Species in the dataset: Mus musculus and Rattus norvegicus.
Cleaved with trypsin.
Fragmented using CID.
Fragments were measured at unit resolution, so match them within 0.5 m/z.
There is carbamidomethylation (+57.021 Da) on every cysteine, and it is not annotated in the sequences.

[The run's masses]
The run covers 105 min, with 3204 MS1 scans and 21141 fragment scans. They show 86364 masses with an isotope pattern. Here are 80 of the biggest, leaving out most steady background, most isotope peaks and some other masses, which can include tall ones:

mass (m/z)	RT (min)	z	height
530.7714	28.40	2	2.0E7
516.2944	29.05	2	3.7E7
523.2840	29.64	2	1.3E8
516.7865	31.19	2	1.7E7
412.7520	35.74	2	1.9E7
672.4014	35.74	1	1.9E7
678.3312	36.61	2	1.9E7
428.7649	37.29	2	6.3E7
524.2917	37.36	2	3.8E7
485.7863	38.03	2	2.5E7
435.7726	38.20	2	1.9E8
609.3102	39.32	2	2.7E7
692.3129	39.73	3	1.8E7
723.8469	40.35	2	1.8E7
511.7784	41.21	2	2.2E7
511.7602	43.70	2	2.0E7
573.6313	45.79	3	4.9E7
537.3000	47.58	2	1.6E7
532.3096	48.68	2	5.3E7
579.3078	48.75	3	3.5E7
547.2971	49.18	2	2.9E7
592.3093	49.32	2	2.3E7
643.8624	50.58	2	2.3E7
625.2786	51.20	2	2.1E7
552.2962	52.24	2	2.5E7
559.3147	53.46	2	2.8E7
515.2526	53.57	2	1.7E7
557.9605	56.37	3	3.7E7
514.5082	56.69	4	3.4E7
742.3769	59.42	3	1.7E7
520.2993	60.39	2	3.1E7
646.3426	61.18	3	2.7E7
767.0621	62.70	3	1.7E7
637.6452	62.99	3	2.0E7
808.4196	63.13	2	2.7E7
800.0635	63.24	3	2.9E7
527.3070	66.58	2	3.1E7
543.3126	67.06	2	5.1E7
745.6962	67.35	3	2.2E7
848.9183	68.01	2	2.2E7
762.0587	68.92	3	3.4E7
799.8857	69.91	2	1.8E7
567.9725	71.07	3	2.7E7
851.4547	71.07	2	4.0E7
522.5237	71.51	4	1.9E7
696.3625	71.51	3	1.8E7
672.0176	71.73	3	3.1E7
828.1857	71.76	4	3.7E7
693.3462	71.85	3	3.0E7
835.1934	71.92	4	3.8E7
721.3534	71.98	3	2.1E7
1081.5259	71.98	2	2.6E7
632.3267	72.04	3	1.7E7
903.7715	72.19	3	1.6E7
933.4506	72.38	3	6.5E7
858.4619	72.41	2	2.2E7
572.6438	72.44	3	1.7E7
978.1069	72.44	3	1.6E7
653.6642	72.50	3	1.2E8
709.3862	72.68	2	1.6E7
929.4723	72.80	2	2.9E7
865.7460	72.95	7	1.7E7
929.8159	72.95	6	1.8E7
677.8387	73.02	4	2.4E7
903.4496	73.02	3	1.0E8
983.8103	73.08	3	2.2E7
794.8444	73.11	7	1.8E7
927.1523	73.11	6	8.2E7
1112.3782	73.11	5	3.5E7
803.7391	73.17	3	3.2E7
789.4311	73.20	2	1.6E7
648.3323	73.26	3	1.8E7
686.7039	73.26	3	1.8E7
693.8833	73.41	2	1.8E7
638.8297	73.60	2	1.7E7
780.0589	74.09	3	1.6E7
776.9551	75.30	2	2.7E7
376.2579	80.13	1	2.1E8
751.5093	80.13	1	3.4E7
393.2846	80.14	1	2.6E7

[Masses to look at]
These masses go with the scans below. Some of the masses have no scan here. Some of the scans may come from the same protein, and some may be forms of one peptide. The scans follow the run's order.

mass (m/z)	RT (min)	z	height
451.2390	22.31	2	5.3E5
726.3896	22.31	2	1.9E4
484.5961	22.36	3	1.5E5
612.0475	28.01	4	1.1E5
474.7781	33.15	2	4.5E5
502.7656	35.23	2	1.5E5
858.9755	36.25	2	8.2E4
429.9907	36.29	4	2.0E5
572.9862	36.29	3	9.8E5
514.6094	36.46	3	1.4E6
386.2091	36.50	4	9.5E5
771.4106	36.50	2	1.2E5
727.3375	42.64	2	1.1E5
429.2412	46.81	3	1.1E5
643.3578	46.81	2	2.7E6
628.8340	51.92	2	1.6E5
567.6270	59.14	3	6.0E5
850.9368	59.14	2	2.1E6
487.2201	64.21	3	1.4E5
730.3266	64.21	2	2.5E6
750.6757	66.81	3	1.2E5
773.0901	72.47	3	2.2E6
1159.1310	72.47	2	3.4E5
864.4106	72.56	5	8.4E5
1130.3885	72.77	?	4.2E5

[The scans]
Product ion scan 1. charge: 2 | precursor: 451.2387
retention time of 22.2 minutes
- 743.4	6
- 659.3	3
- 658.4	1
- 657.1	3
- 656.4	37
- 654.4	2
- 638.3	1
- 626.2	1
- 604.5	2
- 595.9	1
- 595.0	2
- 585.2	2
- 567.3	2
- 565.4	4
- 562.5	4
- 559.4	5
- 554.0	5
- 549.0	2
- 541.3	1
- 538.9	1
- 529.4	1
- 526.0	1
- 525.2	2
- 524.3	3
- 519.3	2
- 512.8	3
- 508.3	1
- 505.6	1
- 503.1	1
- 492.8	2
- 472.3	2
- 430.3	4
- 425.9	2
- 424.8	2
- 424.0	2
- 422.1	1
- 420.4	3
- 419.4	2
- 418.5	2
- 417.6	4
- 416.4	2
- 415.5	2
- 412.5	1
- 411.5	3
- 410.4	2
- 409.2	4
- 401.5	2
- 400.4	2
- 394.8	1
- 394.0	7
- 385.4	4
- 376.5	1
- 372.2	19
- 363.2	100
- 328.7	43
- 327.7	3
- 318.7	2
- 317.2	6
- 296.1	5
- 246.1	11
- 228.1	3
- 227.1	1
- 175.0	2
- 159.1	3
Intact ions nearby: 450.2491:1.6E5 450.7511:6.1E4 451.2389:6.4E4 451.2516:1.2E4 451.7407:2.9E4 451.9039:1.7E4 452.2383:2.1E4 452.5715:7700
Peptide call: TGSPELAAR
Match probability: 0.99
Matched peaks:
- 743.4	6 <y7>
- 659.3	3 <unknown>
- 658.4	1 <unknown>
- 657.1	3 <unknown>
- 656.4	37 <y6>
- 654.4	2 <unknown>
- 638.3	1 <unknown>
- 626.2	1 <unknown>
- 604.5	2 <unknown>
- 595.9	1 <unknown>
- 595.0	2 <unknown>
- 585.2	2 <unknown>
- 567.3	2 <unknown>
- 565.4	4 <unknown>
- 562.5	4 <unknown>
- 559.4	5 <y5>
- 554.0	5 <unknown>
- 549.0	2 <unknown>
- 541.3	1 <unknown>
- 538.9	1 <unknown>
- 529.4	1 <unknown>
- 526.0	1 <unknown>
- 525.2	2 <unknown>
- 524.3	3 <unknown>
- 519.3	2 <unknown>
- 512.8	3 <unknown>
- 508.3	1 <unknown>
- 505.6	1 <unknown>
- 503.1	1 <unknown>
- 492.8	2 <unknown>
- 472.3	2 <unknown>
- 430.3	4 <y4>
- 425.9	2 <unknown>
- 424.8	2 <unknown>
- 424.0	2 <unknown>
- 422.1	1 <unknown>
- 420.4	3 <unknown>
- 419.4	2 <unknown>
- 418.5	2 <unknown>
- 417.6	4 <unknown>
- 416.4	2 <unknown>
- 415.5	2 <unknown>
- 412.5	1 <unknown>
- 411.5	3 <unknown>
- 410.4	2 <unknown>
- 409.2	4 <unknown>
- 401.5	2 <unknown>
- 400.4	2 <unknown>
- 394.8	1 <unknown>
- 394.0	7 <unknown>
- 385.4	4 <unknown>
- 376.5	1 <unknown>
- 372.2	19 <y7(2+)>
- 363.2	100 <y7-H2O(2+)>
- 328.7	43 <y6(2+)>
- 327.7	3 <unknown>
- 318.7	2 <unknown>
- 317.2	6 <y3>
- 296.1	5 <unknown>
- 246.1	11 <b3 or y2>
- 228.1	3 <unknown>
- 227.1	1 <unknown>
- 175.0	2 <unknown>
- 159.1	3 <b2>

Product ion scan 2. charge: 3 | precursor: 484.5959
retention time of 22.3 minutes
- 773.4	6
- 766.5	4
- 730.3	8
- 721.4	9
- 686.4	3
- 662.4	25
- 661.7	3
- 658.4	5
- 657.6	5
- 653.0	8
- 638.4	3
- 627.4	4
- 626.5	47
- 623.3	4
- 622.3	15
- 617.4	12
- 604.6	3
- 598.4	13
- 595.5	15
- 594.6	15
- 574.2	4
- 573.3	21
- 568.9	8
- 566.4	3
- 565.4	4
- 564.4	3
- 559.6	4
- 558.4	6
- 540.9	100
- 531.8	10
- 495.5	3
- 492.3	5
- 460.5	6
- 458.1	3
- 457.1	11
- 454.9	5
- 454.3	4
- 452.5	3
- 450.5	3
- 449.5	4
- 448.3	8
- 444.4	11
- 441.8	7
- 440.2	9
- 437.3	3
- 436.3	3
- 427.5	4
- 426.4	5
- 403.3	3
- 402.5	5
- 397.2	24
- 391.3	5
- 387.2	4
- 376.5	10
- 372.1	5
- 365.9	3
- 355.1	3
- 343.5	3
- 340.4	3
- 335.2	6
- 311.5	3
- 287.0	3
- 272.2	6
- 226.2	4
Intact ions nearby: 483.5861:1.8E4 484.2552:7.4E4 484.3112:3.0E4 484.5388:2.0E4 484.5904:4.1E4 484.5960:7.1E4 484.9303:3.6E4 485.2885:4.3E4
Peptide call: KKDPPLSITHCR
Match probability: 0.99
Matched peaks:
- 773.4	6 <y6>
- 766.5	4 <b7>
- 730.3	8 <unknown>
- 721.4	9 <unknown>
- 686.4	3 <y5>
- 662.4	25 <y11(2+)>
- 661.7	3 <unknown>
- 658.4	5 <unknown>
- 657.6	5 <unknown>
- 653.0	8 <unknown>
- 638.4	3 <unknown>
- 627.4	4 <unknown>
- 626.5	47 <unknown>
- 623.3	4 <unknown>
- 622.3	15 <unknown>
- 617.4	12 <unknown>
- 604.6	3 <unknown>
- 598.4	13 <y10(2+)>
- 595.5	15 <unknown>
- 594.6	15 <unknown>
- 574.2	4 <y4 13C>
- 573.3	21 <y4>
- 568.9	8 <unknown>
- 566.4	3 <unknown>
- 565.4	4 <unknown>
- 564.4	3 <unknown>
- 559.6	4 <unknown>
- 558.4	6 <unknown>
- 540.9	100 <y9(2+)>
- 531.8	10 <y9-H2O(2+)>
- 495.5	3 <unknown>
- 492.3	5 <unknown>
- 460.5	6 <unknown>
- 458.1	3 <unknown>
- 457.1	11 <unknown>
- 454.9	5 <unknown>
- 454.3	4 <unknown>
- 452.5	3 <unknown>
- 450.5	3 <unknown>
- 449.5	4 <unknown>
- 448.3	8 <unknown>
- 444.4	11 <unknown>
- 441.8	7 <unknown>
- 440.2	9 <b8(2+)>
- 437.3	3 <unknown>
- 436.3	3 <unknown>
- 427.5	4 <unknown>
- 426.4	5 <unknown>
- 403.3	3 <unknown>
- 402.5	5 <unknown>
- 397.2	24 <unknown>
- 391.3	5 <unknown>
- 387.2	4 <unknown>
- 376.5	10 <unknown>
- 372.1	5 <b3>
- 365.9	3 <unknown>
- 355.1	3 <unknown>
- 343.5	3 <unknown>
- 340.4	3 <unknown>
- 335.2	6 <y2>
- 311.5	3 <unknown>
- 287.0	3 <unknown>
- 272.2	6 <unknown>
- 226.2	4 <unknown>

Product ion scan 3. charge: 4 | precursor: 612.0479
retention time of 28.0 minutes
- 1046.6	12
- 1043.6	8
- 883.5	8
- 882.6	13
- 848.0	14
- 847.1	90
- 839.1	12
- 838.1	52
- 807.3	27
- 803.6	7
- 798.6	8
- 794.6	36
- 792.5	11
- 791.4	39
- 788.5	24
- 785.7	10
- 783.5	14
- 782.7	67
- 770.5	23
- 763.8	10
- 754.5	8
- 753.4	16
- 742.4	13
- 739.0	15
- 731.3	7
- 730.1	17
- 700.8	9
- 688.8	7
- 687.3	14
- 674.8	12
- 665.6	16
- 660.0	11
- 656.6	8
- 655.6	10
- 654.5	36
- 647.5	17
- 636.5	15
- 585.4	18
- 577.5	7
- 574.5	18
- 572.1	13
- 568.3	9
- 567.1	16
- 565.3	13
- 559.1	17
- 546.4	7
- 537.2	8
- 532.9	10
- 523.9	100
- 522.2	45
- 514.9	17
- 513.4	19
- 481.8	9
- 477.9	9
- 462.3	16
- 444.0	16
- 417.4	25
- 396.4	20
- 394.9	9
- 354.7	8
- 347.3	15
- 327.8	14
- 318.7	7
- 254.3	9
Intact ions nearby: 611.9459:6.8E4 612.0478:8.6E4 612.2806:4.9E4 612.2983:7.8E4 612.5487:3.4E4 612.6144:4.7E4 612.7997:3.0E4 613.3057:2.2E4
Peptide call: RPQANSVESEQKEEWGKDTAR
Match probability: 0.99
Matched peaks:
- 1046.6	12 <unknown>
- 1043.6	8 <unknown>
- 883.5	8 <b8 13C>
- 882.6	13 <b8>
- 848.0	14 <unknown>
- 847.1	90 <y14(2+)>
- 839.1	12 <unknown>
- 838.1	52 <y14-H2O(2+)>
- 807.3	27 <b14(2+)>
- 803.6	7 <unknown>
- 798.6	8 <unknown>
- 794.6	36 <unknown>
- 792.5	11 <unknown>
- 791.4	39 <unknown>
- 788.5	24 <unknown>
- 785.7	10 <unknown>
- 783.5	14 <unknown>
- 782.7	67 <y13(2+)>
- 770.5	23 <unknown>
- 763.8	10 <unknown>
- 754.5	8 <b7 13C>
- 753.4	16 <b7>
- 742.4	13 <b13(2+)>
- 739.0	15 <y12(2+)>
- 731.3	7 <unknown>
- 730.1	17 <unknown>
- 700.8	9 <unknown>
- 688.8	7 <y18(3+)>
- 687.3	14 <unknown>
- 674.8	12 <y11(2+)>
- 665.6	16 <unknown>
- 660.0	11 <unknown>
- 656.6	8 <unknown>
- 655.6	10 <b6 13C>
- 654.5	36 <b6>
- 647.5	17 <y6>
- 636.5	15 <unknown>
- 585.4	18 <unknown>
- 577.5	7 <unknown>
- 574.5	18 <unknown>
- 572.1	13 <unknown>
- 568.3	9 <unknown>
- 567.1	16 <unknown>
- 565.3	13 <unknown>
- 559.1	17 <unknown>
- 546.4	7 <y9(2+)>
- 537.2	8 <unknown>
- 532.9	10 <unknown>
- 523.9	100 <unknown>
- 522.2	45 <y13(3+)>
- 514.9	17 <unknown>
- 513.4	19 <unknown>
- 481.8	9 <y8(2+)>
- 477.9	9 <unknown>
- 462.3	16 <y4>
- 444.0	16 <unknown>
- 417.4	25 <y7(2+)>
- 396.4	20 <unknown>
- 394.9	9 <unknown>
- 354.7	8 <unknown>
- 347.3	15 <y3>
- 327.8	14 <b6(2+)>
- 318.7	7 <unknown>
- 254.3	9 <b2>

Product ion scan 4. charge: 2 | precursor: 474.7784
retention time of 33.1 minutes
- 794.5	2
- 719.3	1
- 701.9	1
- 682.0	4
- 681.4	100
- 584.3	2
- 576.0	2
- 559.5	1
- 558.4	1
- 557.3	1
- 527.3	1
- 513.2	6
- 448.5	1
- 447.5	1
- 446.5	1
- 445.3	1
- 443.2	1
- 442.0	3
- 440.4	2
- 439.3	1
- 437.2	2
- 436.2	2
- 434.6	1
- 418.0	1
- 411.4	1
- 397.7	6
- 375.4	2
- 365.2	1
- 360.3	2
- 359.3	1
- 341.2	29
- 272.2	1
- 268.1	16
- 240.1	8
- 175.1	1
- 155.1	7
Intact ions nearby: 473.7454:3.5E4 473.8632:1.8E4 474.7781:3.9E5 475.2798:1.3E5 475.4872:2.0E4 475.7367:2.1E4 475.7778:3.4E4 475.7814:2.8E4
Peptide call: GPIPAPPATK
Match probability: 0.99
Matched peaks:
- 794.5	2 <unknown>
- 719.3	1 <unknown>
- 701.9	1 <unknown>
- 682.0	4 <unknown>
- 681.4	100 <y7>
- 584.3	2 <unknown>
- 576.0	2 <unknown>
- 559.5	1 <unknown>
- 558.4	1 <unknown>
- 557.3	1 <unknown>
- 527.3	1 <unknown>
- 513.2	6 <y5>
- 448.5	1 <unknown>
- 447.5	1 <unknown>
- 446.5	1 <unknown>
- 445.3	1 <unknown>
- 443.2	1 <unknown>
- 442.0	3 <unknown>
- 440.4	2 <unknown>
- 439.3	1 <unknown>
- 437.2	2 <unknown>
- 436.2	2 <unknown>
- 434.6	1 <unknown>
- 418.0	1 <unknown>
- 411.4	1 <unknown>
- 397.7	6 <y8(2+)>
- 375.4	2 <unknown>
- 365.2	1 <unknown>
- 360.3	2 <unknown>
- 359.3	1 <unknown>
- 341.2	29 <y7(2+)>
- 272.2	1 <unknown>
- 268.1	16 <b3>
- 240.1	8 <a3>
- 175.1	1 <unknown>
- 155.1	7 <b2>

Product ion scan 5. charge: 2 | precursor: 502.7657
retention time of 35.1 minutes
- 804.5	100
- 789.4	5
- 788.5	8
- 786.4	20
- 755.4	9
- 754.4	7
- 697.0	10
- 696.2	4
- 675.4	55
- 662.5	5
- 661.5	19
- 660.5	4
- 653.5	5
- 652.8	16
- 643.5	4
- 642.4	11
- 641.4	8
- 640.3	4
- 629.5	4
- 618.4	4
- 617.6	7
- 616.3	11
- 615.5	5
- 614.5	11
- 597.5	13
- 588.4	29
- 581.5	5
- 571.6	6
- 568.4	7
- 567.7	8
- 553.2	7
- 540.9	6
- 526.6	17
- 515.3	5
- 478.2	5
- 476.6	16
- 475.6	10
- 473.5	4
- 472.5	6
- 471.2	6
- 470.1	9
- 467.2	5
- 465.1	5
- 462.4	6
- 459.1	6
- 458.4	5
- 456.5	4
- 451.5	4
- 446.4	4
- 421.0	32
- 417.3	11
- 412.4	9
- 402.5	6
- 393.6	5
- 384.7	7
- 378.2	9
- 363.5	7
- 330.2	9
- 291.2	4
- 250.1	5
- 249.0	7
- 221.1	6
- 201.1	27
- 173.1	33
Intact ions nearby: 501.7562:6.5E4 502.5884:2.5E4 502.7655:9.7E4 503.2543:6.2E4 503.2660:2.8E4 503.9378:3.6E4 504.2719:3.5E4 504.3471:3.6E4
Peptide call: SLESPLSSGK
Match probability: 0.99
Matched peaks:
- 804.5	100 <y8>
- 789.4	5 <unknown>
- 788.5	8 <unknown>
- 786.4	20 <y8-H2O>
- 755.4	9 <unknown>
- 754.4	7 <unknown>
- 697.0	10 <unknown>
- 696.2	4 <unknown>
- 675.4	55 <y7>
- 662.5	5 <unknown>
- 661.5	19 <unknown>
- 660.5	4 <unknown>
- 653.5	5 <unknown>
- 652.8	16 <unknown>
- 643.5	4 <unknown>
- 642.4	11 <unknown>
- 641.4	8 <unknown>
- 640.3	4 <unknown>
- 629.5	4 <unknown>
- 618.4	4 <unknown>
- 617.6	7 <unknown>
- 616.3	11 <unknown>
- 615.5	5 <unknown>
- 614.5	11 <unknown>
- 597.5	13 <unknown>
- 588.4	29 <y6>
- 581.5	5 <unknown>
- 571.6	6 <unknown>
- 568.4	7 <unknown>
- 567.7	8 <unknown>
- 553.2	7 <unknown>
- 540.9	6 <unknown>
- 526.6	17 <unknown>
- 515.3	5 <unknown>
- 478.2	5 <unknown>
- 476.6	16 <unknown>
- 475.6	10 <unknown>
- 473.5	4 <unknown>
- 472.5	6 <unknown>
- 471.2	6 <unknown>
- 470.1	9 <unknown>
- 467.2	5 <unknown>
- 465.1	5 <unknown>
- 462.4	6 <unknown>
- 459.1	6 <unknown>
- 458.4	5 <unknown>
- 456.5	4 <unknown>
- 451.5	4 <unknown>
- 446.4	4 <unknown>
- 421.0	32 <unknown>
- 417.3	11 <b4>
- 412.4	9 <unknown>
- 402.5	6 <unknown>
- 393.6	5 <unknown>
- 384.7	7 <unknown>
- 378.2	9 <y4>
- 363.5	7 <unknown>
- 330.2	9 <b3>
- 291.2	4 <y3>
- 250.1	5 <unknown>
- 249.0	7 <unknown>
- 221.1	6 <unknown>
- 201.1	27 <b2>
- 173.1	33 <a2>

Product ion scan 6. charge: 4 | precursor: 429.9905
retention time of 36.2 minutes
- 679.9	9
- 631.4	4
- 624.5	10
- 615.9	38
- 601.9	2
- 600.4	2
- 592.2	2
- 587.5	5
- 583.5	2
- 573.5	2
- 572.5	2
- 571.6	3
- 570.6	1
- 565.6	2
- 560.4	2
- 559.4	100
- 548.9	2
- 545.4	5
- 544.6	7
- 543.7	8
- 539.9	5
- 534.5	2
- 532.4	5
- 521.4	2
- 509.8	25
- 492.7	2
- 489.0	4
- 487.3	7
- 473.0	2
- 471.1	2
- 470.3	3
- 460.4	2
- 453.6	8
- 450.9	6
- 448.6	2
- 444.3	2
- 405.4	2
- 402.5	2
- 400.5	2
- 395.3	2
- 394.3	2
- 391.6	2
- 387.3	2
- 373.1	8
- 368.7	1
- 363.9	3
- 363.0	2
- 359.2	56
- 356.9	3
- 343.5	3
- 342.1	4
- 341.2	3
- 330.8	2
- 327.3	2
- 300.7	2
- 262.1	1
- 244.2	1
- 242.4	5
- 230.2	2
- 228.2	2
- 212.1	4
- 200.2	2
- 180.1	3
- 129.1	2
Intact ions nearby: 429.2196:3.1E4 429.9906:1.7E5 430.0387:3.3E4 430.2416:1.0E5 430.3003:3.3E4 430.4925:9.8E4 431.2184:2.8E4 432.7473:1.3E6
Peptide call: RAEPSLHQVVLQPSR
Match probability: 0.99
Matched peaks:
- 679.9	9 <b12(2+)>
- 631.4	4 <unknown>
- 624.5	10 <unknown>
- 615.9	38 <b11(2+)>
- 601.9	2 <unknown>
- 600.4	2 <y5>
- 592.2	2 <unknown>
- 587.5	5 <unknown>
- 583.5	2 <unknown>
- 573.5	2 <unknown>
- 572.5	2 <unknown>
- 571.6	3 <unknown>
- 570.6	1 <unknown>
- 565.6	2 <unknown>
- 560.4	2 <unknown>
- 559.4	100 <b10(2+)>
- 548.9	2 <unknown>
- 545.4	5 <unknown>
- 544.6	7 <unknown>
- 543.7	8 <unknown>
- 539.9	5 <unknown>
- 534.5	2 <unknown>
- 532.4	5 <y9(2+)>
- 521.4	2 <unknown>
- 509.8	25 <b9(2+)>
- 492.7	2 <unknown>
- 489.0	4 <unknown>
- 487.3	7 <y4>
- 473.0	2 <unknown>
- 471.1	2 <unknown>
- 470.3	3 <unknown>
- 460.4	2 <unknown>
- 453.6	8 <b12(3+)>
- 450.9	6 <unknown>
- 448.6	2 <unknown>
- 444.3	2 <unknown>
- 405.4	2 <unknown>
- 402.5	2 <unknown>
- 400.5	2 <unknown>
- 395.3	2 <unknown>
- 394.3	2 <unknown>
- 391.6	2 <unknown>
- 387.3	2 <unknown>
- 373.1	8 <unknown>
- 368.7	1 <unknown>
- 363.9	3 <unknown>
- 363.0	2 <unknown>
- 359.2	56 <y3>
- 356.9	3 <unknown>
- 343.5	3 <unknown>
- 342.1	4 <unknown>
- 341.2	3 <unknown>
- 330.8	2 <unknown>
- 327.3	2 <unknown>
- 300.7	2 <unknown>
- 262.1	1 <unknown>
- 244.2	1 <unknown>
- 242.4	5 <unknown>
- 230.2	2 <unknown>
- 228.2	2 <unknown>
- 212.1	4 <unknown>
- 200.2	2 <unknown>
- 180.1	3 <unknown>
- 129.1	2 <unknown>

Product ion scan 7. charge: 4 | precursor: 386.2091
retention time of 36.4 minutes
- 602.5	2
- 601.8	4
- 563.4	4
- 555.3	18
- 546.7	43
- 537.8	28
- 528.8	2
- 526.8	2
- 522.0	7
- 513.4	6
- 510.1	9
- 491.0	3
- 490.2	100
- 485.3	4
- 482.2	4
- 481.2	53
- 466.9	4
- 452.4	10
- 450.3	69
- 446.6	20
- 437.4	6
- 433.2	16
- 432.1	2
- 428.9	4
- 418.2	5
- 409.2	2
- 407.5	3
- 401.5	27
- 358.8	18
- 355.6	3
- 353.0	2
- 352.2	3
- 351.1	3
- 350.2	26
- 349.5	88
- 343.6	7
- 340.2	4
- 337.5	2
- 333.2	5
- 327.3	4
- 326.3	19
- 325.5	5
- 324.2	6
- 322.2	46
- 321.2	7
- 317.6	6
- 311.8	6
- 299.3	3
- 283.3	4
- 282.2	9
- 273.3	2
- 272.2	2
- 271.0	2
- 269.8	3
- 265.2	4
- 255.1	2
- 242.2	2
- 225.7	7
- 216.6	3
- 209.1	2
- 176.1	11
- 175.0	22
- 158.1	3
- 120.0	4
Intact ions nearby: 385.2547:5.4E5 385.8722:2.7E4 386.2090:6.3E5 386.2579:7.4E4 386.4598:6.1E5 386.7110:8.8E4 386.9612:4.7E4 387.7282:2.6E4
Peptide call: SKHNALPSGSLQFR
Match probability: 0.99
Matched peaks:
- 602.5	2 <unknown>
- 601.8	4 <unknown>
- 563.4	4 <y4>
- 555.3	18 <unknown>
- 546.7	43 <b11(2+)>
- 537.8	28 <unknown>
- 528.8	2 <unknown>
- 526.8	2 <unknown>
- 522.0	7 <unknown>
- 513.4	6 <unknown>
- 510.1	9 <unknown>
- 491.0	3 <unknown>
- 490.2	100 <b10(2+)>
- 485.3	4 <unknown>
- 482.2	4 <unknown>
- 481.2	53 <b10-H2O(2+)>
- 466.9	4 <unknown>
- 452.4	10 <unknown>
- 450.3	69 <y3>
- 446.6	20 <b9(2+) or y8(2+)>
- 437.4	6 <unknown>
- 433.2	16 <y3-NH3>
- 432.1	2 <unknown>
- 428.9	4 <unknown>
- 418.2	5 <unknown>
- 409.2	2 <unknown>
- 407.5	3 <unknown>
- 401.5	27 <unknown>
- 358.8	18 <unknown>
- 355.6	3 <unknown>
- 353.0	2 <unknown>
- 352.2	3 <unknown>
- 351.1	3 <unknown>
- 350.2	26 <unknown>
- 349.5	88 <unknown>
- 343.6	7 <unknown>
- 340.2	4 <unknown>
- 337.5	2 <unknown>
- 333.2	5 <unknown>
- 327.3	4 <unknown>
- 326.3	19 <b6(2+)>
- 325.5	5 <unknown>
- 324.2	6 <unknown>
- 322.2	46 <y2>
- 321.2	7 <unknown>
- 317.6	6 <unknown>
- 311.8	6 <unknown>
- 299.3	3 <unknown>
- 283.3	4 <unknown>
- 282.2	9 <y4(2+)>
- 273.3	2 <unknown>
- 272.2	2 <unknown>
- 271.0	2 <unknown>
- 269.8	3 <unknown>
- 265.2	4 <unknown>
- 255.1	2 <unknown>
- 242.2	2 <unknown>
- 225.7	7 <unknown>
- 216.6	3 <unknown>
- 209.1	2 <unknown>
- 176.1	11 <unknown>
- 175.0	22 <y1>
- 158.1	3 <unknown>
- 120.0	4 <F immonium>

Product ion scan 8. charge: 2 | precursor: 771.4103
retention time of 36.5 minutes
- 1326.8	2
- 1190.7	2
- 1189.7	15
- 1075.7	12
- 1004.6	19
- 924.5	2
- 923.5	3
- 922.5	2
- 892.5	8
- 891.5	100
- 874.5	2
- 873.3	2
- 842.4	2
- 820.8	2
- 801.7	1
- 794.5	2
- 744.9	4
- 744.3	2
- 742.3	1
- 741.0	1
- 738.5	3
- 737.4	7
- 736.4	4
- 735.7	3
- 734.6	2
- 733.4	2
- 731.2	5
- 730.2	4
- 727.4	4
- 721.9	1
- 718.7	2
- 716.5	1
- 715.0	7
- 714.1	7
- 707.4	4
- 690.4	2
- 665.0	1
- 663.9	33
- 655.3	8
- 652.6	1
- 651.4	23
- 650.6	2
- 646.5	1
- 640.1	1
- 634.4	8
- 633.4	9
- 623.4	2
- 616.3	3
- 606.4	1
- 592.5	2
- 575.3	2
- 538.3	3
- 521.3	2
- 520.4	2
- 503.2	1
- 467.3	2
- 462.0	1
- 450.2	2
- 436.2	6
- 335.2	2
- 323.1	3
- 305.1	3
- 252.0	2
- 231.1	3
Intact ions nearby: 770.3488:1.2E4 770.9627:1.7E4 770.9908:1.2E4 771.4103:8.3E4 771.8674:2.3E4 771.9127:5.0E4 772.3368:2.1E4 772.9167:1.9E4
Peptide call: SKHNALPSGSLQFR
Match probability: 0.99
Matched peaks:
- 1326.8	2 <unknown>
- 1190.7	2 <y11 13C>
- 1189.7	15 <y11>
- 1075.7	12 <y10>
- 1004.6	19 <y9>
- 924.5	2 <unknown>
- 923.5	3 <unknown>
- 922.5	2 <unknown>
- 892.5	8 <b9>
- 891.5	100 <y8>
- 874.5	2 <unknown>
- 873.3	2 <unknown>
- 842.4	2 <unknown>
- 820.8	2 <unknown>
- 801.7	1 <unknown>
- 794.5	2 <unknown>
- 744.9	4 <unknown>
- 744.3	2 <unknown>
- 742.3	1 <unknown>
- 741.0	1 <unknown>
- 738.5	3 <unknown>
- 737.4	7 <unknown>
- 736.4	4 <unknown>
- 735.7	3 <unknown>
- 734.6	2 <unknown>
- 733.4	2 <unknown>
- 731.2	5 <unknown>
- 730.2	4 <unknown>
- 727.4	4 <unknown>
- 721.9	1 <unknown>
- 718.7	2 <unknown>
- 716.5	1 <unknown>
- 715.0	7 <unknown>
- 714.1	7 <unknown>
- 707.4	4 <y6>
- 690.4	2 <unknown>
- 665.0	1 <unknown>
- 663.9	33 <y12(2+)>
- 655.3	8 <unknown>
- 652.6	1 <b6 13C>
- 651.4	23 <b6>
- 650.6	2 <y5>
- 646.5	1 <unknown>
- 640.1	1 <unknown>
- 634.4	8 <unknown>
- 633.4	9 <b6-H2O or y5-NH3>
- 623.4	2 <unknown>
- 616.3	3 <unknown>
- 606.4	1 <unknown>
- 592.5	2 <unknown>
- 575.3	2 <unknown>
- 538.3	3 <b5>
- 521.3	2 <unknown>
- 520.4	2 <unknown>
- 503.2	1 <unknown>
- 467.3	2 <unknown>
- 462.0	1 <unknown>
- 450.2	2 <unknown>
- 436.2	6 <unknown>
- 335.2	2 <b3-H2O>
- 323.1	3 <unknown>
- 305.1	3 <unknown>
- 252.0	2 <unknown>
- 231.1	3 <unknown>

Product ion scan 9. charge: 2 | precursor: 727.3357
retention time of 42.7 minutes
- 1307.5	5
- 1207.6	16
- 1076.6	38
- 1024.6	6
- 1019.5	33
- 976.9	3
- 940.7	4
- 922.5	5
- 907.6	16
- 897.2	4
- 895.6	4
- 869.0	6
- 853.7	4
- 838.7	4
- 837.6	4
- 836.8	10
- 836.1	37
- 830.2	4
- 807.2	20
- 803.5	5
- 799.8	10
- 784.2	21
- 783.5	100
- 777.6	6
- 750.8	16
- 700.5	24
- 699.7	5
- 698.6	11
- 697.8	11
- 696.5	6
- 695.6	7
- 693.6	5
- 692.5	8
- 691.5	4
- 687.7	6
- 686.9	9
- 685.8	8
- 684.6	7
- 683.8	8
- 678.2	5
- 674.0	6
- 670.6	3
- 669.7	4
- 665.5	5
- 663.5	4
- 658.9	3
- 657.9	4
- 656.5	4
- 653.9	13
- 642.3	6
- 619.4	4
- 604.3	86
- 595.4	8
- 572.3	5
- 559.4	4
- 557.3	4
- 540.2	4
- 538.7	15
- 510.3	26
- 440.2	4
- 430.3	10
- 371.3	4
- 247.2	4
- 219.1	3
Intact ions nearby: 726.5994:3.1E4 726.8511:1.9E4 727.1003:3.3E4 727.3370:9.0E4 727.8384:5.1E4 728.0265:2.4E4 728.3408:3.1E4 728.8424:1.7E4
Peptide call: FVMGPSEM(ox)EPSVK
Match probability: 0.99
Matched peaks:
- 1307.5	5 <b12>
- 1207.6	16 <y11>
- 1076.6	38 <y10>
- 1024.6	6 <b9>
- 1019.5	33 <y9>
- 976.9	3 <unknown>
- 940.7	4 <unknown>
- 922.5	5 <y8>
- 907.6	16 <unknown>
- 897.2	4 <unknown>
- 895.6	4 <b8>
- 869.0	6 <unknown>
- 853.7	4 <unknown>
- 838.7	4 <unknown>
- 837.6	4 <unknown>
- 836.8	10 <unknown>
- 836.1	37 <unknown>
- 830.2	4 <unknown>
- 807.2	20 <unknown>
- 803.5	5 <unknown>
- 799.8	10 <unknown>
- 784.2	21 <unknown>
- 783.5	100 <unknown>
- 777.6	6 <unknown>
- 750.8	16 <unknown>
- 700.5	24 <unknown>
- 699.7	5 <unknown>
- 698.6	11 <unknown>
- 697.8	11 <unknown>
- 696.5	6 <unknown>
- 695.6	7 <unknown>
- 693.6	5 <unknown>
- 692.5	8 <unknown>
- 691.5	4 <unknown>
- 687.7	6 <unknown>
- 686.9	9 <unknown>
- 685.8	8 <unknown>
- 684.6	7 <unknown>
- 683.8	8 <unknown>
- 678.2	5 <unknown>
- 674.0	6 <unknown>
- 670.6	3 <unknown>
- 669.7	4 <unknown>
- 665.5	5 <unknown>
- 663.5	4 <unknown>
- 658.9	3 <unknown>
- 657.9	4 <unknown>
- 656.5	4 <unknown>
- 653.9	13 <y12(2+)>
- 642.3	6 <unknown>
- 619.4	4 <b6>
- 604.3	86 <y11(2+)>
- 595.4	8 <y11-H2O(2+)>
- 572.3	5 <unknown>
- 559.4	4 <y5>
- 557.3	4 <unknown>
- 540.2	4 <unknown>
- 538.7	15 <y10(2+)>
- 510.3	26 <y9(2+)>
- 440.2	4 <unknown>
- 430.3	10 <y4>
- 371.3	4 <unknown>
- 247.2	4 <b2>
- 219.1	3 <a2>

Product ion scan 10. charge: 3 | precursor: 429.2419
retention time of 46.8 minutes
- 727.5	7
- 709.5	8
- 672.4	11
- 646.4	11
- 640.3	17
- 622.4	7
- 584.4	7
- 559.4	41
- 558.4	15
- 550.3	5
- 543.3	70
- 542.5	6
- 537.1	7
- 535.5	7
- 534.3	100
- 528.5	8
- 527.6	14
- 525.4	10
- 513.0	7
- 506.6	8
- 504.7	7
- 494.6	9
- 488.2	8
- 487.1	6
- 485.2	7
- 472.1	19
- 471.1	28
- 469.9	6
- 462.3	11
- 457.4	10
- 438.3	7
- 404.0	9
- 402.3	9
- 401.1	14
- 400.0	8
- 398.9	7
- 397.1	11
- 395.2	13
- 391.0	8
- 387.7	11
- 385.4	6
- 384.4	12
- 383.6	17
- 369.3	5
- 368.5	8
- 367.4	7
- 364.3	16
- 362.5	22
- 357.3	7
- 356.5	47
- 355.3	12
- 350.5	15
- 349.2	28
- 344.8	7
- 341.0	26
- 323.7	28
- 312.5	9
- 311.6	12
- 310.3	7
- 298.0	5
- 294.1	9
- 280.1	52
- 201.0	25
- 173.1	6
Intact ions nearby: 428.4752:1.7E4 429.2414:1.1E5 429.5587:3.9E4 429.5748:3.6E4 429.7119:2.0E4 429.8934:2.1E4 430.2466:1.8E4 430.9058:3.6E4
Peptide call: LSPLTQSPLSSR
Match probability: 0.99
Matched peaks:
- 727.5	7 <b7>
- 709.5	8 <unknown>
- 672.4	11 <unknown>
- 646.4	11 <y6>
- 640.3	17 <b6>
- 622.4	7 <unknown>
- 584.4	7 <unknown>
- 559.4	41 <y5>
- 558.4	15 <unknown>
- 550.3	5 <unknown>
- 543.3	70 <y10(2+)>
- 542.5	6 <unknown>
- 537.1	7 <unknown>
- 535.5	7 <unknown>
- 534.3	100 <y10-H2O(2+)>
- 528.5	8 <unknown>
- 527.6	14 <unknown>
- 525.4	10 <unknown>
- 513.0	7 <unknown>
- 506.6	8 <unknown>
- 504.7	7 <unknown>
- 494.6	9 <unknown>
- 488.2	8 <unknown>
- 487.1	6 <unknown>
- 485.2	7 <unknown>
- 472.1	19 <unknown>
- 471.1	28 <unknown>
- 469.9	6 <unknown>
- 462.3	11 <y4>
- 457.4	10 <unknown>
- 438.3	7 <y8(2+)>
- 404.0	9 <unknown>
- 402.3	9 <unknown>
- 401.1	14 <unknown>
- 400.0	8 <unknown>
- 398.9	7 <unknown>
- 397.1	11 <unknown>
- 395.2	13 <unknown>
- 391.0	8 <unknown>
- 387.7	11 <y7(2+)>
- 385.4	6 <unknown>
- 384.4	12 <unknown>
- 383.6	17 <unknown>
- 369.3	5 <unknown>
- 368.5	8 <unknown>
- 367.4	7 <unknown>
- 364.3	16 <b7(2+)>
- 362.5	22 <unknown>
- 357.3	7 <unknown>
- 356.5	47 <unknown>
- 355.3	12 <b7-H2O(2+)>
- 350.5	15 <unknown>
- 349.2	28 <y3>
- 344.8	7 <unknown>
- 341.0	26 <unknown>
- 323.7	28 <y6(2+)>
- 312.5	9 <unknown>
- 311.6	12 <unknown>
- 310.3	7 <unknown>
- 298.0	5 <unknown>
- 294.1	9 <unknown>
- 280.1	52 <b3-H2O or y5(2+)>
- 201.0	25 <b2>
- 173.1	6 <a2>

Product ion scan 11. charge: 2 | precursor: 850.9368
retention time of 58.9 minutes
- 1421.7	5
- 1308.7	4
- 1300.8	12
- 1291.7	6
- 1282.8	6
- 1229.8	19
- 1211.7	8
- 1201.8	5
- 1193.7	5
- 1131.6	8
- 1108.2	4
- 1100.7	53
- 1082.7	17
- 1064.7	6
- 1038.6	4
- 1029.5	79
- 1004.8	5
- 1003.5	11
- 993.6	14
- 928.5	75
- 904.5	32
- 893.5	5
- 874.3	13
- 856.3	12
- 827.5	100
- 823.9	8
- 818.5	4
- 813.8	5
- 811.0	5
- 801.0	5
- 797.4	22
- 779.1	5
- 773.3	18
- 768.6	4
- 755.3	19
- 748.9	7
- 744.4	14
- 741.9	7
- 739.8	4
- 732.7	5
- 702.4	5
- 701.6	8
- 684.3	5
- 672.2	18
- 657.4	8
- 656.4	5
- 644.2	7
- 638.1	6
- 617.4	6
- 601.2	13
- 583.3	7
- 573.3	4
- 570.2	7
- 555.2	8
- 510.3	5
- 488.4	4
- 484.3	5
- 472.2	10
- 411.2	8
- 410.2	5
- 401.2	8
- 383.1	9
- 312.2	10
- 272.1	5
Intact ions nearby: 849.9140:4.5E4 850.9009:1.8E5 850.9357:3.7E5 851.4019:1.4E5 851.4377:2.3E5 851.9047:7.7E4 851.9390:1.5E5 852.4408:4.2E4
Peptide call: AEAEAEATTPIELISR
Match probability: 0.99
Matched peaks:
- 1421.7	5 <b14-H2O>
- 1308.7	4 <b13-H2O>
- 1300.8	12 <y12>
- 1291.7	6 <unknown>
- 1282.8	6 <y12-H2O>
- 1229.8	19 <y11>
- 1211.7	8 <y11-H2O>
- 1201.8	5 <unknown>
- 1193.7	5 <unknown>
- 1131.6	8 <unknown>
- 1108.2	4 <unknown>
- 1100.7	53 <y10>
- 1082.7	17 <y10-H2O>
- 1064.7	6 <unknown>
- 1038.6	4 <unknown>
- 1029.5	79 <y9>
- 1004.8	5 <unknown>
- 1003.5	11 <unknown>
- 993.6	14 <unknown>
- 928.5	75 <y8>
- 904.5	32 <unknown>
- 893.5	5 <unknown>
- 874.3	13 <b9>
- 856.3	12 <b9-H2O>
- 827.5	100 <y7>
- 823.9	8 <unknown>
- 818.5	4 <unknown>
- 813.8	5 <unknown>
- 811.0	5 <unknown>
- 801.0	5 <unknown>
- 797.4	22 <unknown>
- 779.1	5 <unknown>
- 773.3	18 <b8>
- 768.6	4 <unknown>
- 755.3	19 <b8-H2O>
- 748.9	7 <unknown>
- 744.4	14 <unknown>
- 741.9	7 <unknown>
- 739.8	4 <unknown>
- 732.7	5 <unknown>
- 702.4	5 <unknown>
- 701.6	8 <unknown>
- 684.3	5 <unknown>
- 672.2	18 <b7>
- 657.4	8 <unknown>
- 656.4	5 <unknown>
- 644.2	7 <a7>
- 638.1	6 <unknown>
- 617.4	6 <y5>
- 601.2	13 <b6>
- 583.3	7 <b6-H2O>
- 573.3	4 <a6>
- 570.2	7 <unknown>
- 555.2	8 <unknown>
- 510.3	5 <unknown>
- 488.4	4 <y4>
- 484.3	5 <unknown>
- 472.2	10 <b5>
- 411.2	8 <unknown>
- 410.2	5 <unknown>
- 401.2	8 <b4>
- 383.1	9 <b4-H2O>
- 312.2	10 <unknown>
- 272.1	5 <b3>

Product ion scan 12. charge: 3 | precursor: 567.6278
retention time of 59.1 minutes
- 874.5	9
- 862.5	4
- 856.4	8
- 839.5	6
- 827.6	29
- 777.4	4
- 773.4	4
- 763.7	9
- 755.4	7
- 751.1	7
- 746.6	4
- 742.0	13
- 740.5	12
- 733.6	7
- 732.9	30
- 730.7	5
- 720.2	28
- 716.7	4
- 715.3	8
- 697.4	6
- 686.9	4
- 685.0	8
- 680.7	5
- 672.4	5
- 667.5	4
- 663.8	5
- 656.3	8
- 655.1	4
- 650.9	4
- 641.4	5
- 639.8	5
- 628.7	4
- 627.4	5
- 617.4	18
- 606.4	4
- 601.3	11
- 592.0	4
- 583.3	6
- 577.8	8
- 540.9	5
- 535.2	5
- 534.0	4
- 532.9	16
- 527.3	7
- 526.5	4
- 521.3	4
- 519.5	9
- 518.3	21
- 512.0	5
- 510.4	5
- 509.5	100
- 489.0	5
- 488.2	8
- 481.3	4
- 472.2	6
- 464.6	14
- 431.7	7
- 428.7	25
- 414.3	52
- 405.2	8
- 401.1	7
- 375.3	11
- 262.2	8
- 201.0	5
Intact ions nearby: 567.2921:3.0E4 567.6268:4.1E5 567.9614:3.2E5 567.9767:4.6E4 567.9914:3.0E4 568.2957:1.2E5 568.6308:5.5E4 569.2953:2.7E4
Same neutral mass as scan 11, at another charge and at about the same time. The peaks in common include that scan's b4, b5, b6, b7, b8, b9, y5 and y7.
Peptide call: AEAEAEATTPIELISR
Match probability: 0.99
Matched peaks:
- 874.5	9 <b9>
- 862.5	4 <unknown>
- 856.4	8 <b9-H2O>
- 839.5	6 <unknown>
- 827.6	29 <y7>
- 777.4	4 <unknown>
- 773.4	4 <b8>
- 763.7	9 <b15(2+)>
- 755.4	7 <unknown>
- 751.1	7 <y14(2+)>
- 746.6	4 <unknown>
- 742.0	13 <y14-H2O(2+)>
- 740.5	12 <unknown>
- 733.6	7 <unknown>
- 732.9	30 <unknown>
- 730.7	5 <unknown>
- 720.2	28 <b14(2+)>
- 716.7	4 <unknown>
- 715.3	8 <y13(2+)>
- 697.4	6 <unknown>
- 686.9	4 <unknown>
- 685.0	8 <unknown>
- 680.7	5 <unknown>
- 672.4	5 <b7>
- 667.5	4 <unknown>
- 663.8	5 <unknown>
- 656.3	8 <unknown>
- 655.1	4 <unknown>
- 650.9	4 <y12(2+)>
- 641.4	5 <unknown>
- 639.8	5 <unknown>
- 628.7	4 <unknown>
- 627.4	5 <unknown>
- 617.4	18 <y5>
- 606.4	4 <unknown>
- 601.3	11 <b6>
- 592.0	4 <unknown>
- 583.3	6 <b6-H2O>
- 577.8	8 <unknown>
- 540.9	5 <unknown>
- 535.2	5 <unknown>
- 534.0	4 <unknown>
- 532.9	16 <unknown>
- 527.3	7 <unknown>
- 526.5	4 <unknown>
- 521.3	4 <unknown>
- 519.5	9 <unknown>
- 518.3	21 <unknown>
- 512.0	5 <unknown>
- 510.4	5 <unknown>
- 509.5	100 <unknown>
- 489.0	5 <unknown>
- 488.2	8 <unknown>
- 481.3	4 <unknown>
- 472.2	6 <b5>
- 464.6	14 <y8(2+)>
- 431.7	7 <unknown>
- 428.7	25 <b9-H2O(2+)>
- 414.3	52 <y7(2+)>
- 405.2	8 <unknown>
- 401.1	7 <b4>
- 375.3	11 <y3>
- 262.2	8 <y2>
- 201.0	5 <b2>

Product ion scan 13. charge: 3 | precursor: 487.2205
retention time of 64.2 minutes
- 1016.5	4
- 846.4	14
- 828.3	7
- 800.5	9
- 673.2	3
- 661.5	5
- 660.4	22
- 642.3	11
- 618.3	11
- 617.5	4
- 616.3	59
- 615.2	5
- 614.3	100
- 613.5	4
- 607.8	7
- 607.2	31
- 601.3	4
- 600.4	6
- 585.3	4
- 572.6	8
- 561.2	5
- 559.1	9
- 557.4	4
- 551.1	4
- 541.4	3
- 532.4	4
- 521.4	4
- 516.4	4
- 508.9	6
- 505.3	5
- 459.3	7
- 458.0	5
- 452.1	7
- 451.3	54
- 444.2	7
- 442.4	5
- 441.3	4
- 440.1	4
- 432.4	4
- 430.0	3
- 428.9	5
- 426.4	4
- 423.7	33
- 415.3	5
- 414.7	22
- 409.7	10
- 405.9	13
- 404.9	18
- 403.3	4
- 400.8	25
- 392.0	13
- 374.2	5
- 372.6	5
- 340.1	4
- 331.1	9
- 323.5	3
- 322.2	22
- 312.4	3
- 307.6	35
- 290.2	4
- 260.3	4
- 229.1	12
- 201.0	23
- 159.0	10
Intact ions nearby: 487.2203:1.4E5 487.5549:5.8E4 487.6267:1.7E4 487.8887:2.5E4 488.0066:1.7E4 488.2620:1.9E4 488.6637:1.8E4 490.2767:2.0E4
Peptide call: DLSQDTWYEFR
Match probability: 0.99
Matched peaks:
- 1016.5	4 <y7>
- 846.4	14 <b7>
- 828.3	7 <unknown>
- 800.5	9 <y5>
- 673.2	3 <unknown>
- 661.5	5 <b6 13C>
- 660.4	22 <b6>
- 642.3	11 <b6-H2O>
- 618.3	11 <unknown>
- 617.5	4 <unknown>
- 616.3	59 <y9(2+)>
- 615.2	5 <y4 13C>
- 614.3	100 <y4>
- 613.5	4 <unknown>
- 607.8	7 <unknown>
- 607.2	31 <unknown>
- 601.3	4 <unknown>
- 600.4	6 <unknown>
- 585.3	4 <unknown>
- 572.6	8 <y8(2+)>
- 561.2	5 <unknown>
- 559.1	9 <b5>
- 557.4	4 <unknown>
- 551.1	4 <unknown>
- 541.4	3 <unknown>
- 532.4	4 <unknown>
- 521.4	4 <unknown>
- 516.4	4 <unknown>
- 508.9	6 <y7(2+)>
- 505.3	5 <b8(2+)>
- 459.3	7 <unknown>
- 458.0	5 <unknown>
- 452.1	7 <y3 13C>
- 451.3	54 <y3>
- 444.2	7 <b4>
- 442.4	5 <unknown>
- 441.3	4 <unknown>
- 440.1	4 <unknown>
- 432.4	4 <unknown>
- 430.0	3 <unknown>
- 428.9	5 <unknown>
- 426.4	4 <unknown>
- 423.7	33 <b7(2+)>
- 415.3	5 <unknown>
- 414.7	22 <b7-H2O(2+)>
- 409.7	10 <unknown>
- 405.9	13 <unknown>
- 404.9	18 <unknown>
- 403.3	4 <unknown>
- 400.8	25 <y5(2+)>
- 392.0	13 <unknown>
- 374.2	5 <unknown>
- 372.6	5 <unknown>
- 340.1	4 <unknown>
- 331.1	9 <b6(2+)>
- 323.5	3 <unknown>
- 322.2	22 <y2>
- 312.4	3 <unknown>
- 307.6	35 <y4(2+)>
- 290.2	4 <unknown>
- 260.3	4 <unknown>
- 229.1	12 <b2>
- 201.0	23 <a2>
- 159.0	10 <W immonium>

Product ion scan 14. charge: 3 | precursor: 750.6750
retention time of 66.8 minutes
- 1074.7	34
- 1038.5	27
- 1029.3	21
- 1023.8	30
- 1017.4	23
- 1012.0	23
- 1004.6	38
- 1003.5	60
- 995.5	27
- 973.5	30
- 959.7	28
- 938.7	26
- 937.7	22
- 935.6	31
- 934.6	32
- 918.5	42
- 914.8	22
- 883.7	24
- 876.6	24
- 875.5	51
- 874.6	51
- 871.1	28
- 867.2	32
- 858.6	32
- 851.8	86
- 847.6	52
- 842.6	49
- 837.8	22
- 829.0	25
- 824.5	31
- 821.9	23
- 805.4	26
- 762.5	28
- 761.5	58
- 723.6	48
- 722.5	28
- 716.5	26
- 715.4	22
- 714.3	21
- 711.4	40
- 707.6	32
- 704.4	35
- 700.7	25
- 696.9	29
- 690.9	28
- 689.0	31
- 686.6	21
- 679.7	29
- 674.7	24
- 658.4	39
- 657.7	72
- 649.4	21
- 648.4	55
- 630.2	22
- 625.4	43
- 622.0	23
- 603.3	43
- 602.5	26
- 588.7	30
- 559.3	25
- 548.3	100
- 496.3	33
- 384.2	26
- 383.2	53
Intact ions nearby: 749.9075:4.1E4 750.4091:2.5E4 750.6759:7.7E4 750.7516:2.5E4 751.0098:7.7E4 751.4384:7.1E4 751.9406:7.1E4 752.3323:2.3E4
Peptide call: RIEGFPFAEETDM(ox)YPEFR
Match probability: 0.99
Matched peaks:
- 1074.7	34 <y8>
- 1038.5	27 <b17(2+) or y17-H2O(2+)>
- 1029.3	21 <unknown>
- 1023.8	30 <unknown>
- 1017.4	23 <unknown>
- 1012.0	23 <unknown>
- 1004.6	38 <unknown>
- 1003.5	60 <unknown>
- 995.5	27 <unknown>
- 973.5	30 <y7>
- 959.7	28 <unknown>
- 938.7	26 <unknown>
- 937.7	22 <unknown>
- 935.6	31 <unknown>
- 934.6	32 <unknown>
- 918.5	42 <b8>
- 914.8	22 <unknown>
- 883.7	24 <unknown>
- 876.6	24 <unknown>
- 875.5	51 <unknown>
- 874.6	51 <unknown>
- 871.1	28 <unknown>
- 867.2	32 <unknown>
- 858.6	32 <y6>
- 851.8	86 <b14(2+)>
- 847.6	52 <b7>
- 842.6	49 <unknown>
- 837.8	22 <unknown>
- 829.0	25 <unknown>
- 824.5	31 <y13(2+)>
- 821.9	23 <unknown>
- 805.4	26 <unknown>
- 762.5	28 <unknown>
- 761.5	58 <unknown>
- 723.6	48 <unknown>
- 722.5	28 <unknown>
- 716.5	26 <unknown>
- 715.4	22 <unknown>
- 714.3	21 <unknown>
- 711.4	40 <y5>
- 707.6	32 <unknown>
- 704.4	35 <unknown>
- 700.7	25 <unknown>
- 696.9	29 <b12(2+)>
- 690.9	28 <unknown>
- 689.0	31 <unknown>
- 686.6	21 <unknown>
- 679.7	29 <unknown>
- 674.7	24 <unknown>
- 658.4	39 <unknown>
- 657.7	72 <unknown>
- 649.4	21 <unknown>
- 648.4	55 <unknown>
- 630.2	22 <unknown>
- 625.4	43 <unknown>
- 622.0	23 <unknown>
- 603.3	43 <b5>
- 602.5	26 <y9(2+)>
- 588.7	30 <unknown>
- 559.3	25 <unknown>
- 548.3	100 <y4>
- 496.3	33 <unknown>
- 384.2	26 <unknown>
- 383.2	53 <unknown>

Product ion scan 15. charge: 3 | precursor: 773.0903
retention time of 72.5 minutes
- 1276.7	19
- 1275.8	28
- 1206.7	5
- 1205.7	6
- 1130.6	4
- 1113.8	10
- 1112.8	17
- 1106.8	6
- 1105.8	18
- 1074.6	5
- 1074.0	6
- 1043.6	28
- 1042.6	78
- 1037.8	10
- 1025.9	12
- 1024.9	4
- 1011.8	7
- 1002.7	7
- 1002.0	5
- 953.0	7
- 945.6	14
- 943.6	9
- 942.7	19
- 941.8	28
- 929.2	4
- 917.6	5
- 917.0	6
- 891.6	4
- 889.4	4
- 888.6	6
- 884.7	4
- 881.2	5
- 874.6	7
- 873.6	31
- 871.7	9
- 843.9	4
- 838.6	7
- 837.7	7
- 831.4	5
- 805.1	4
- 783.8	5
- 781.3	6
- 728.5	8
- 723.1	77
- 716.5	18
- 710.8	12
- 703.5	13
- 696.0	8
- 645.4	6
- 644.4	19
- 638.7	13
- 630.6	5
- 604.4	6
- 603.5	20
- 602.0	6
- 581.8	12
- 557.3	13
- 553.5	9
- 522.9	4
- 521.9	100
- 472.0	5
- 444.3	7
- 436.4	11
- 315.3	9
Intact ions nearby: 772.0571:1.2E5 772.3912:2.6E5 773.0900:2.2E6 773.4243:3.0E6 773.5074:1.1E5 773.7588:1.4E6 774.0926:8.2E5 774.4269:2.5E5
Peptide call: GLPPAPLQVPAAYPGMLSLEAPK
Match probability: 0.99
Matched peaks:
- 1276.7	19 <unknown>
- 1275.8	28 <b13>
- 1206.7	5 <y11 13C>
- 1205.7	6 <y11>
- 1130.6	4 <unknown>
- 1113.8	10 <b12 13C>
- 1112.8	17 <b12>
- 1106.8	6 <unknown>
- 1105.8	18 <unknown>
- 1074.6	5 <unknown>
- 1074.0	6 <unknown>
- 1043.6	28 <y10 13C>
- 1042.6	78 <y10>
- 1037.8	10 <b21(2+)>
- 1025.9	12 <y20(2+)>
- 1024.9	4 <unknown>
- 1011.8	7 <unknown>
- 1002.7	7 <unknown>
- 1002.0	5 <unknown>
- 953.0	7 <unknown>
- 945.6	14 <y9>
- 943.6	9 <unknown>
- 942.7	19 <unknown>
- 941.8	28 <y18(2+)>
- 929.2	4 <unknown>
- 917.6	5 <unknown>
- 917.0	6 <unknown>
- 891.6	4 <unknown>
- 889.4	4 <y8 13C>
- 888.6	6 <y8>
- 884.7	4 <unknown>
- 881.2	5 <b18(2+)>
- 874.6	7 <b9 13C>
- 873.6	31 <b9>
- 871.7	9 <unknown>
- 843.9	4 <unknown>
- 838.6	7 <unknown>
- 837.7	7 <b17(2+)>
- 831.4	5 <unknown>
- 805.1	4 <unknown>
- 783.8	5 <unknown>
- 781.3	6 <unknown>
- 728.5	8 <unknown>
- 723.1	77 <y14(2+)>
- 716.5	18 <unknown>
- 710.8	12 <unknown>
- 703.5	13 <unknown>
- 696.0	8 <unknown>
- 645.4	6 <y6 13C>
- 644.4	19 <y6>
- 638.7	13 <b13(2+)>
- 630.6	5 <unknown>
- 604.4	6 <unknown>
- 603.5	20 <y11(2+)>
- 602.0	6 <unknown>
- 581.8	12 <unknown>
- 557.3	13 <y5 or b12(2+)>
- 553.5	9 <unknown>
- 522.9	4 <unknown>
- 521.9	100 <unknown>
- 472.0	5 <unknown>
- 444.3	7 <y4>
- 436.4	11 <b5>
- 315.3	9 <y3>

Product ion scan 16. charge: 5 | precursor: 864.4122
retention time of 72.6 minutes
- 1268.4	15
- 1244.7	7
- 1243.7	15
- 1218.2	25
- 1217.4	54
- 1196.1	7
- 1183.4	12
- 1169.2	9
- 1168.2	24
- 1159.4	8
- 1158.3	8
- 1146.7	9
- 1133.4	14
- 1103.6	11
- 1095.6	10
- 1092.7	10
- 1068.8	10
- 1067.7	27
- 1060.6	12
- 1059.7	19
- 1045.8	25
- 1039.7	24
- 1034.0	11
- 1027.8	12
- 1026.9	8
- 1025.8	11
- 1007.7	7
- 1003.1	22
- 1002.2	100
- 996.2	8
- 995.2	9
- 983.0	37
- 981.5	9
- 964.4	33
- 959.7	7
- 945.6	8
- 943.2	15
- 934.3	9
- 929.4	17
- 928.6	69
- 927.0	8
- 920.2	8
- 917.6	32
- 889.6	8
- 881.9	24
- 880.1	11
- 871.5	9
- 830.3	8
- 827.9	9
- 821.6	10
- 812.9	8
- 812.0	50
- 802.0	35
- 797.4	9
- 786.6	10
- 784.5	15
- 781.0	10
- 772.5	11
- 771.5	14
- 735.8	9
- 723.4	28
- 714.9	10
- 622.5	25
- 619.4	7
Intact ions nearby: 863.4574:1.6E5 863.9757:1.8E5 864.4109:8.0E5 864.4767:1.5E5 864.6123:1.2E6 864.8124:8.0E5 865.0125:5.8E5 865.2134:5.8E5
Peptide call: SPEPWGRPEFPFGGLETPAMMFPHQLHPCDVAESLQPK with an M+1 precursor
Match probability: 0.90
Matched peaks:
- 1268.4	15 <unknown>
- 1244.7	7 <y11 13C>
- 1243.7	15 <y11>
- 1218.2	25 <unknown>
- 1217.4	54 <y21(2+)>
- 1196.1	7 <unknown>
- 1183.4	12 <b10>
- 1169.2	9 <unknown>
- 1168.2	24 <unknown>
- 1159.4	8 <unknown>
- 1158.3	8 <b21(2+)>
- 1146.7	9 <y10>
- 1133.4	14 <y19(2+)>
- 1103.6	11 <unknown>
- 1095.6	10 <unknown>
- 1092.7	10 <b20(2+)>
- 1068.8	10 <unknown>
- 1067.7	27 <y18(2+)>
- 1060.6	12 <unknown>
- 1059.7	19 <unknown>
- 1045.8	25 <unknown>
- 1039.7	24 <unknown>
- 1034.0	11 <unknown>
- 1027.8	12 <unknown>
- 1026.9	8 <unknown>
- 1025.8	11 <unknown>
- 1007.7	7 <unknown>
- 1003.1	22 <unknown>
- 1002.2	100 <y17(2+)>
- 996.2	8 <unknown>
- 995.2	9 <unknown>
- 983.0	37 <unknown>
- 981.5	9 <unknown>
- 964.4	33 <y26(3+)>
- 959.7	7 <unknown>
- 945.6	8 <unknown>
- 943.2	15 <b17(2+)>
- 934.3	9 <unknown>
- 929.4	17 <unknown>
- 928.6	69 <y16(2+)>
- 927.0	8 <unknown>
- 920.2	8 <unknown>
- 917.6	32 <unknown>
- 889.6	8 <b8-H2O>
- 881.9	24 <unknown>
- 880.1	11 <y15(2+)>
- 871.5	9 <y8>
- 830.3	8 <unknown>
- 827.9	9 <b15(2+)>
- 821.6	10 <unknown>
- 812.9	8 <unknown>
- 812.0	50 <y21(3+)>
- 802.0	35 <unknown>
- 797.4	9 <unknown>
- 786.6	10 <unknown>
- 784.5	15 <unknown>
- 781.0	10 <unknown>
- 772.5	11 <unknown>
- 771.5	14 <b14(2+)>
- 735.8	9 <unknown>
- 723.4	28 <unknown>
- 714.9	10 <unknown>
- 622.5	25 <y11(2+)>
- 619.4	7 <unknown>

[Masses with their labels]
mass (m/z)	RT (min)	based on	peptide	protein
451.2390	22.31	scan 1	TGSPELAAR	Igsf9b
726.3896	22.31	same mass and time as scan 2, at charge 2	KKDPPLSITHCR	Igsf9b
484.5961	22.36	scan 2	KKDPPLSITHCR	Igsf9b
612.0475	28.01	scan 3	RPQANSVESEQKEEWGKDTAR	Mark1
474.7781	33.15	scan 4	GPIPAPPATK	Igsf9b
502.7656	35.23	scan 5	SLESPLSSGK	Igsf9b
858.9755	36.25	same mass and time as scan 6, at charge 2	RAEPSLHQVVLQPSR	Igsf9b
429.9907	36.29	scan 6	RAEPSLHQVVLQPSR	Igsf9b
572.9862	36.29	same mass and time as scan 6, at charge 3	RAEPSLHQVVLQPSR	Igsf9b
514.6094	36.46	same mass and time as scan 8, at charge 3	SKHNALPSGSLQFR	Igsf9b
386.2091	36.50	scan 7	SKHNALPSGSLQFR	Igsf9b
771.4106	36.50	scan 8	SKHNALPSGSLQFR	Igsf9b
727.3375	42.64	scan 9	FVMGPSEM(ox)EPSVK	Igsf9b
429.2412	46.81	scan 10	LSPLTQSPLSSR	Igsf9b
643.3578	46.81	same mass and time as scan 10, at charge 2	LSPLTQSPLSSR	Igsf9b
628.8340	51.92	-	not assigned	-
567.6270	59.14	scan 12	AEAEAEATTPIELISR	Igsf9b
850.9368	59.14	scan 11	AEAEAEATTPIELISR	Igsf9b
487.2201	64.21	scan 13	DLSQDTWYEFR	Igsf9b
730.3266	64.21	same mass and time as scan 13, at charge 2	DLSQDTWYEFR	Igsf9b
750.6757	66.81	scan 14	RIEGFPFAEETDM(ox)YPEFR	Igsf9b
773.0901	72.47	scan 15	GLPPAPLQVPAAYPGMLSLEAPK	Igsf9b
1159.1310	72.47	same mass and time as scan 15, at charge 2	GLPPAPLQVPAAYPGMLSLEAPK	Igsf9b
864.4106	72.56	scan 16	SPEPWGRPEFPFGGLETPAMMFPHQLHPCDVAESLQPK with an M+1 precursor	Igsf9b
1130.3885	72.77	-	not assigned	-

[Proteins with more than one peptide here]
- Scans 1, 2, 4, 5, 6, 7, 8, 9, 10, 11, 12, 13, 14, 15 and 16: 13 peptides of Protein turtle homolog B (Igsf9b, E9PZ19). These scans cover residues 463-476, 675-685, 759-770, 772-781, 837-852, 858-870, 873-890, 1036-1073, 1079-1101, 1111-1120 and 1186-1221 of its 1328 residues.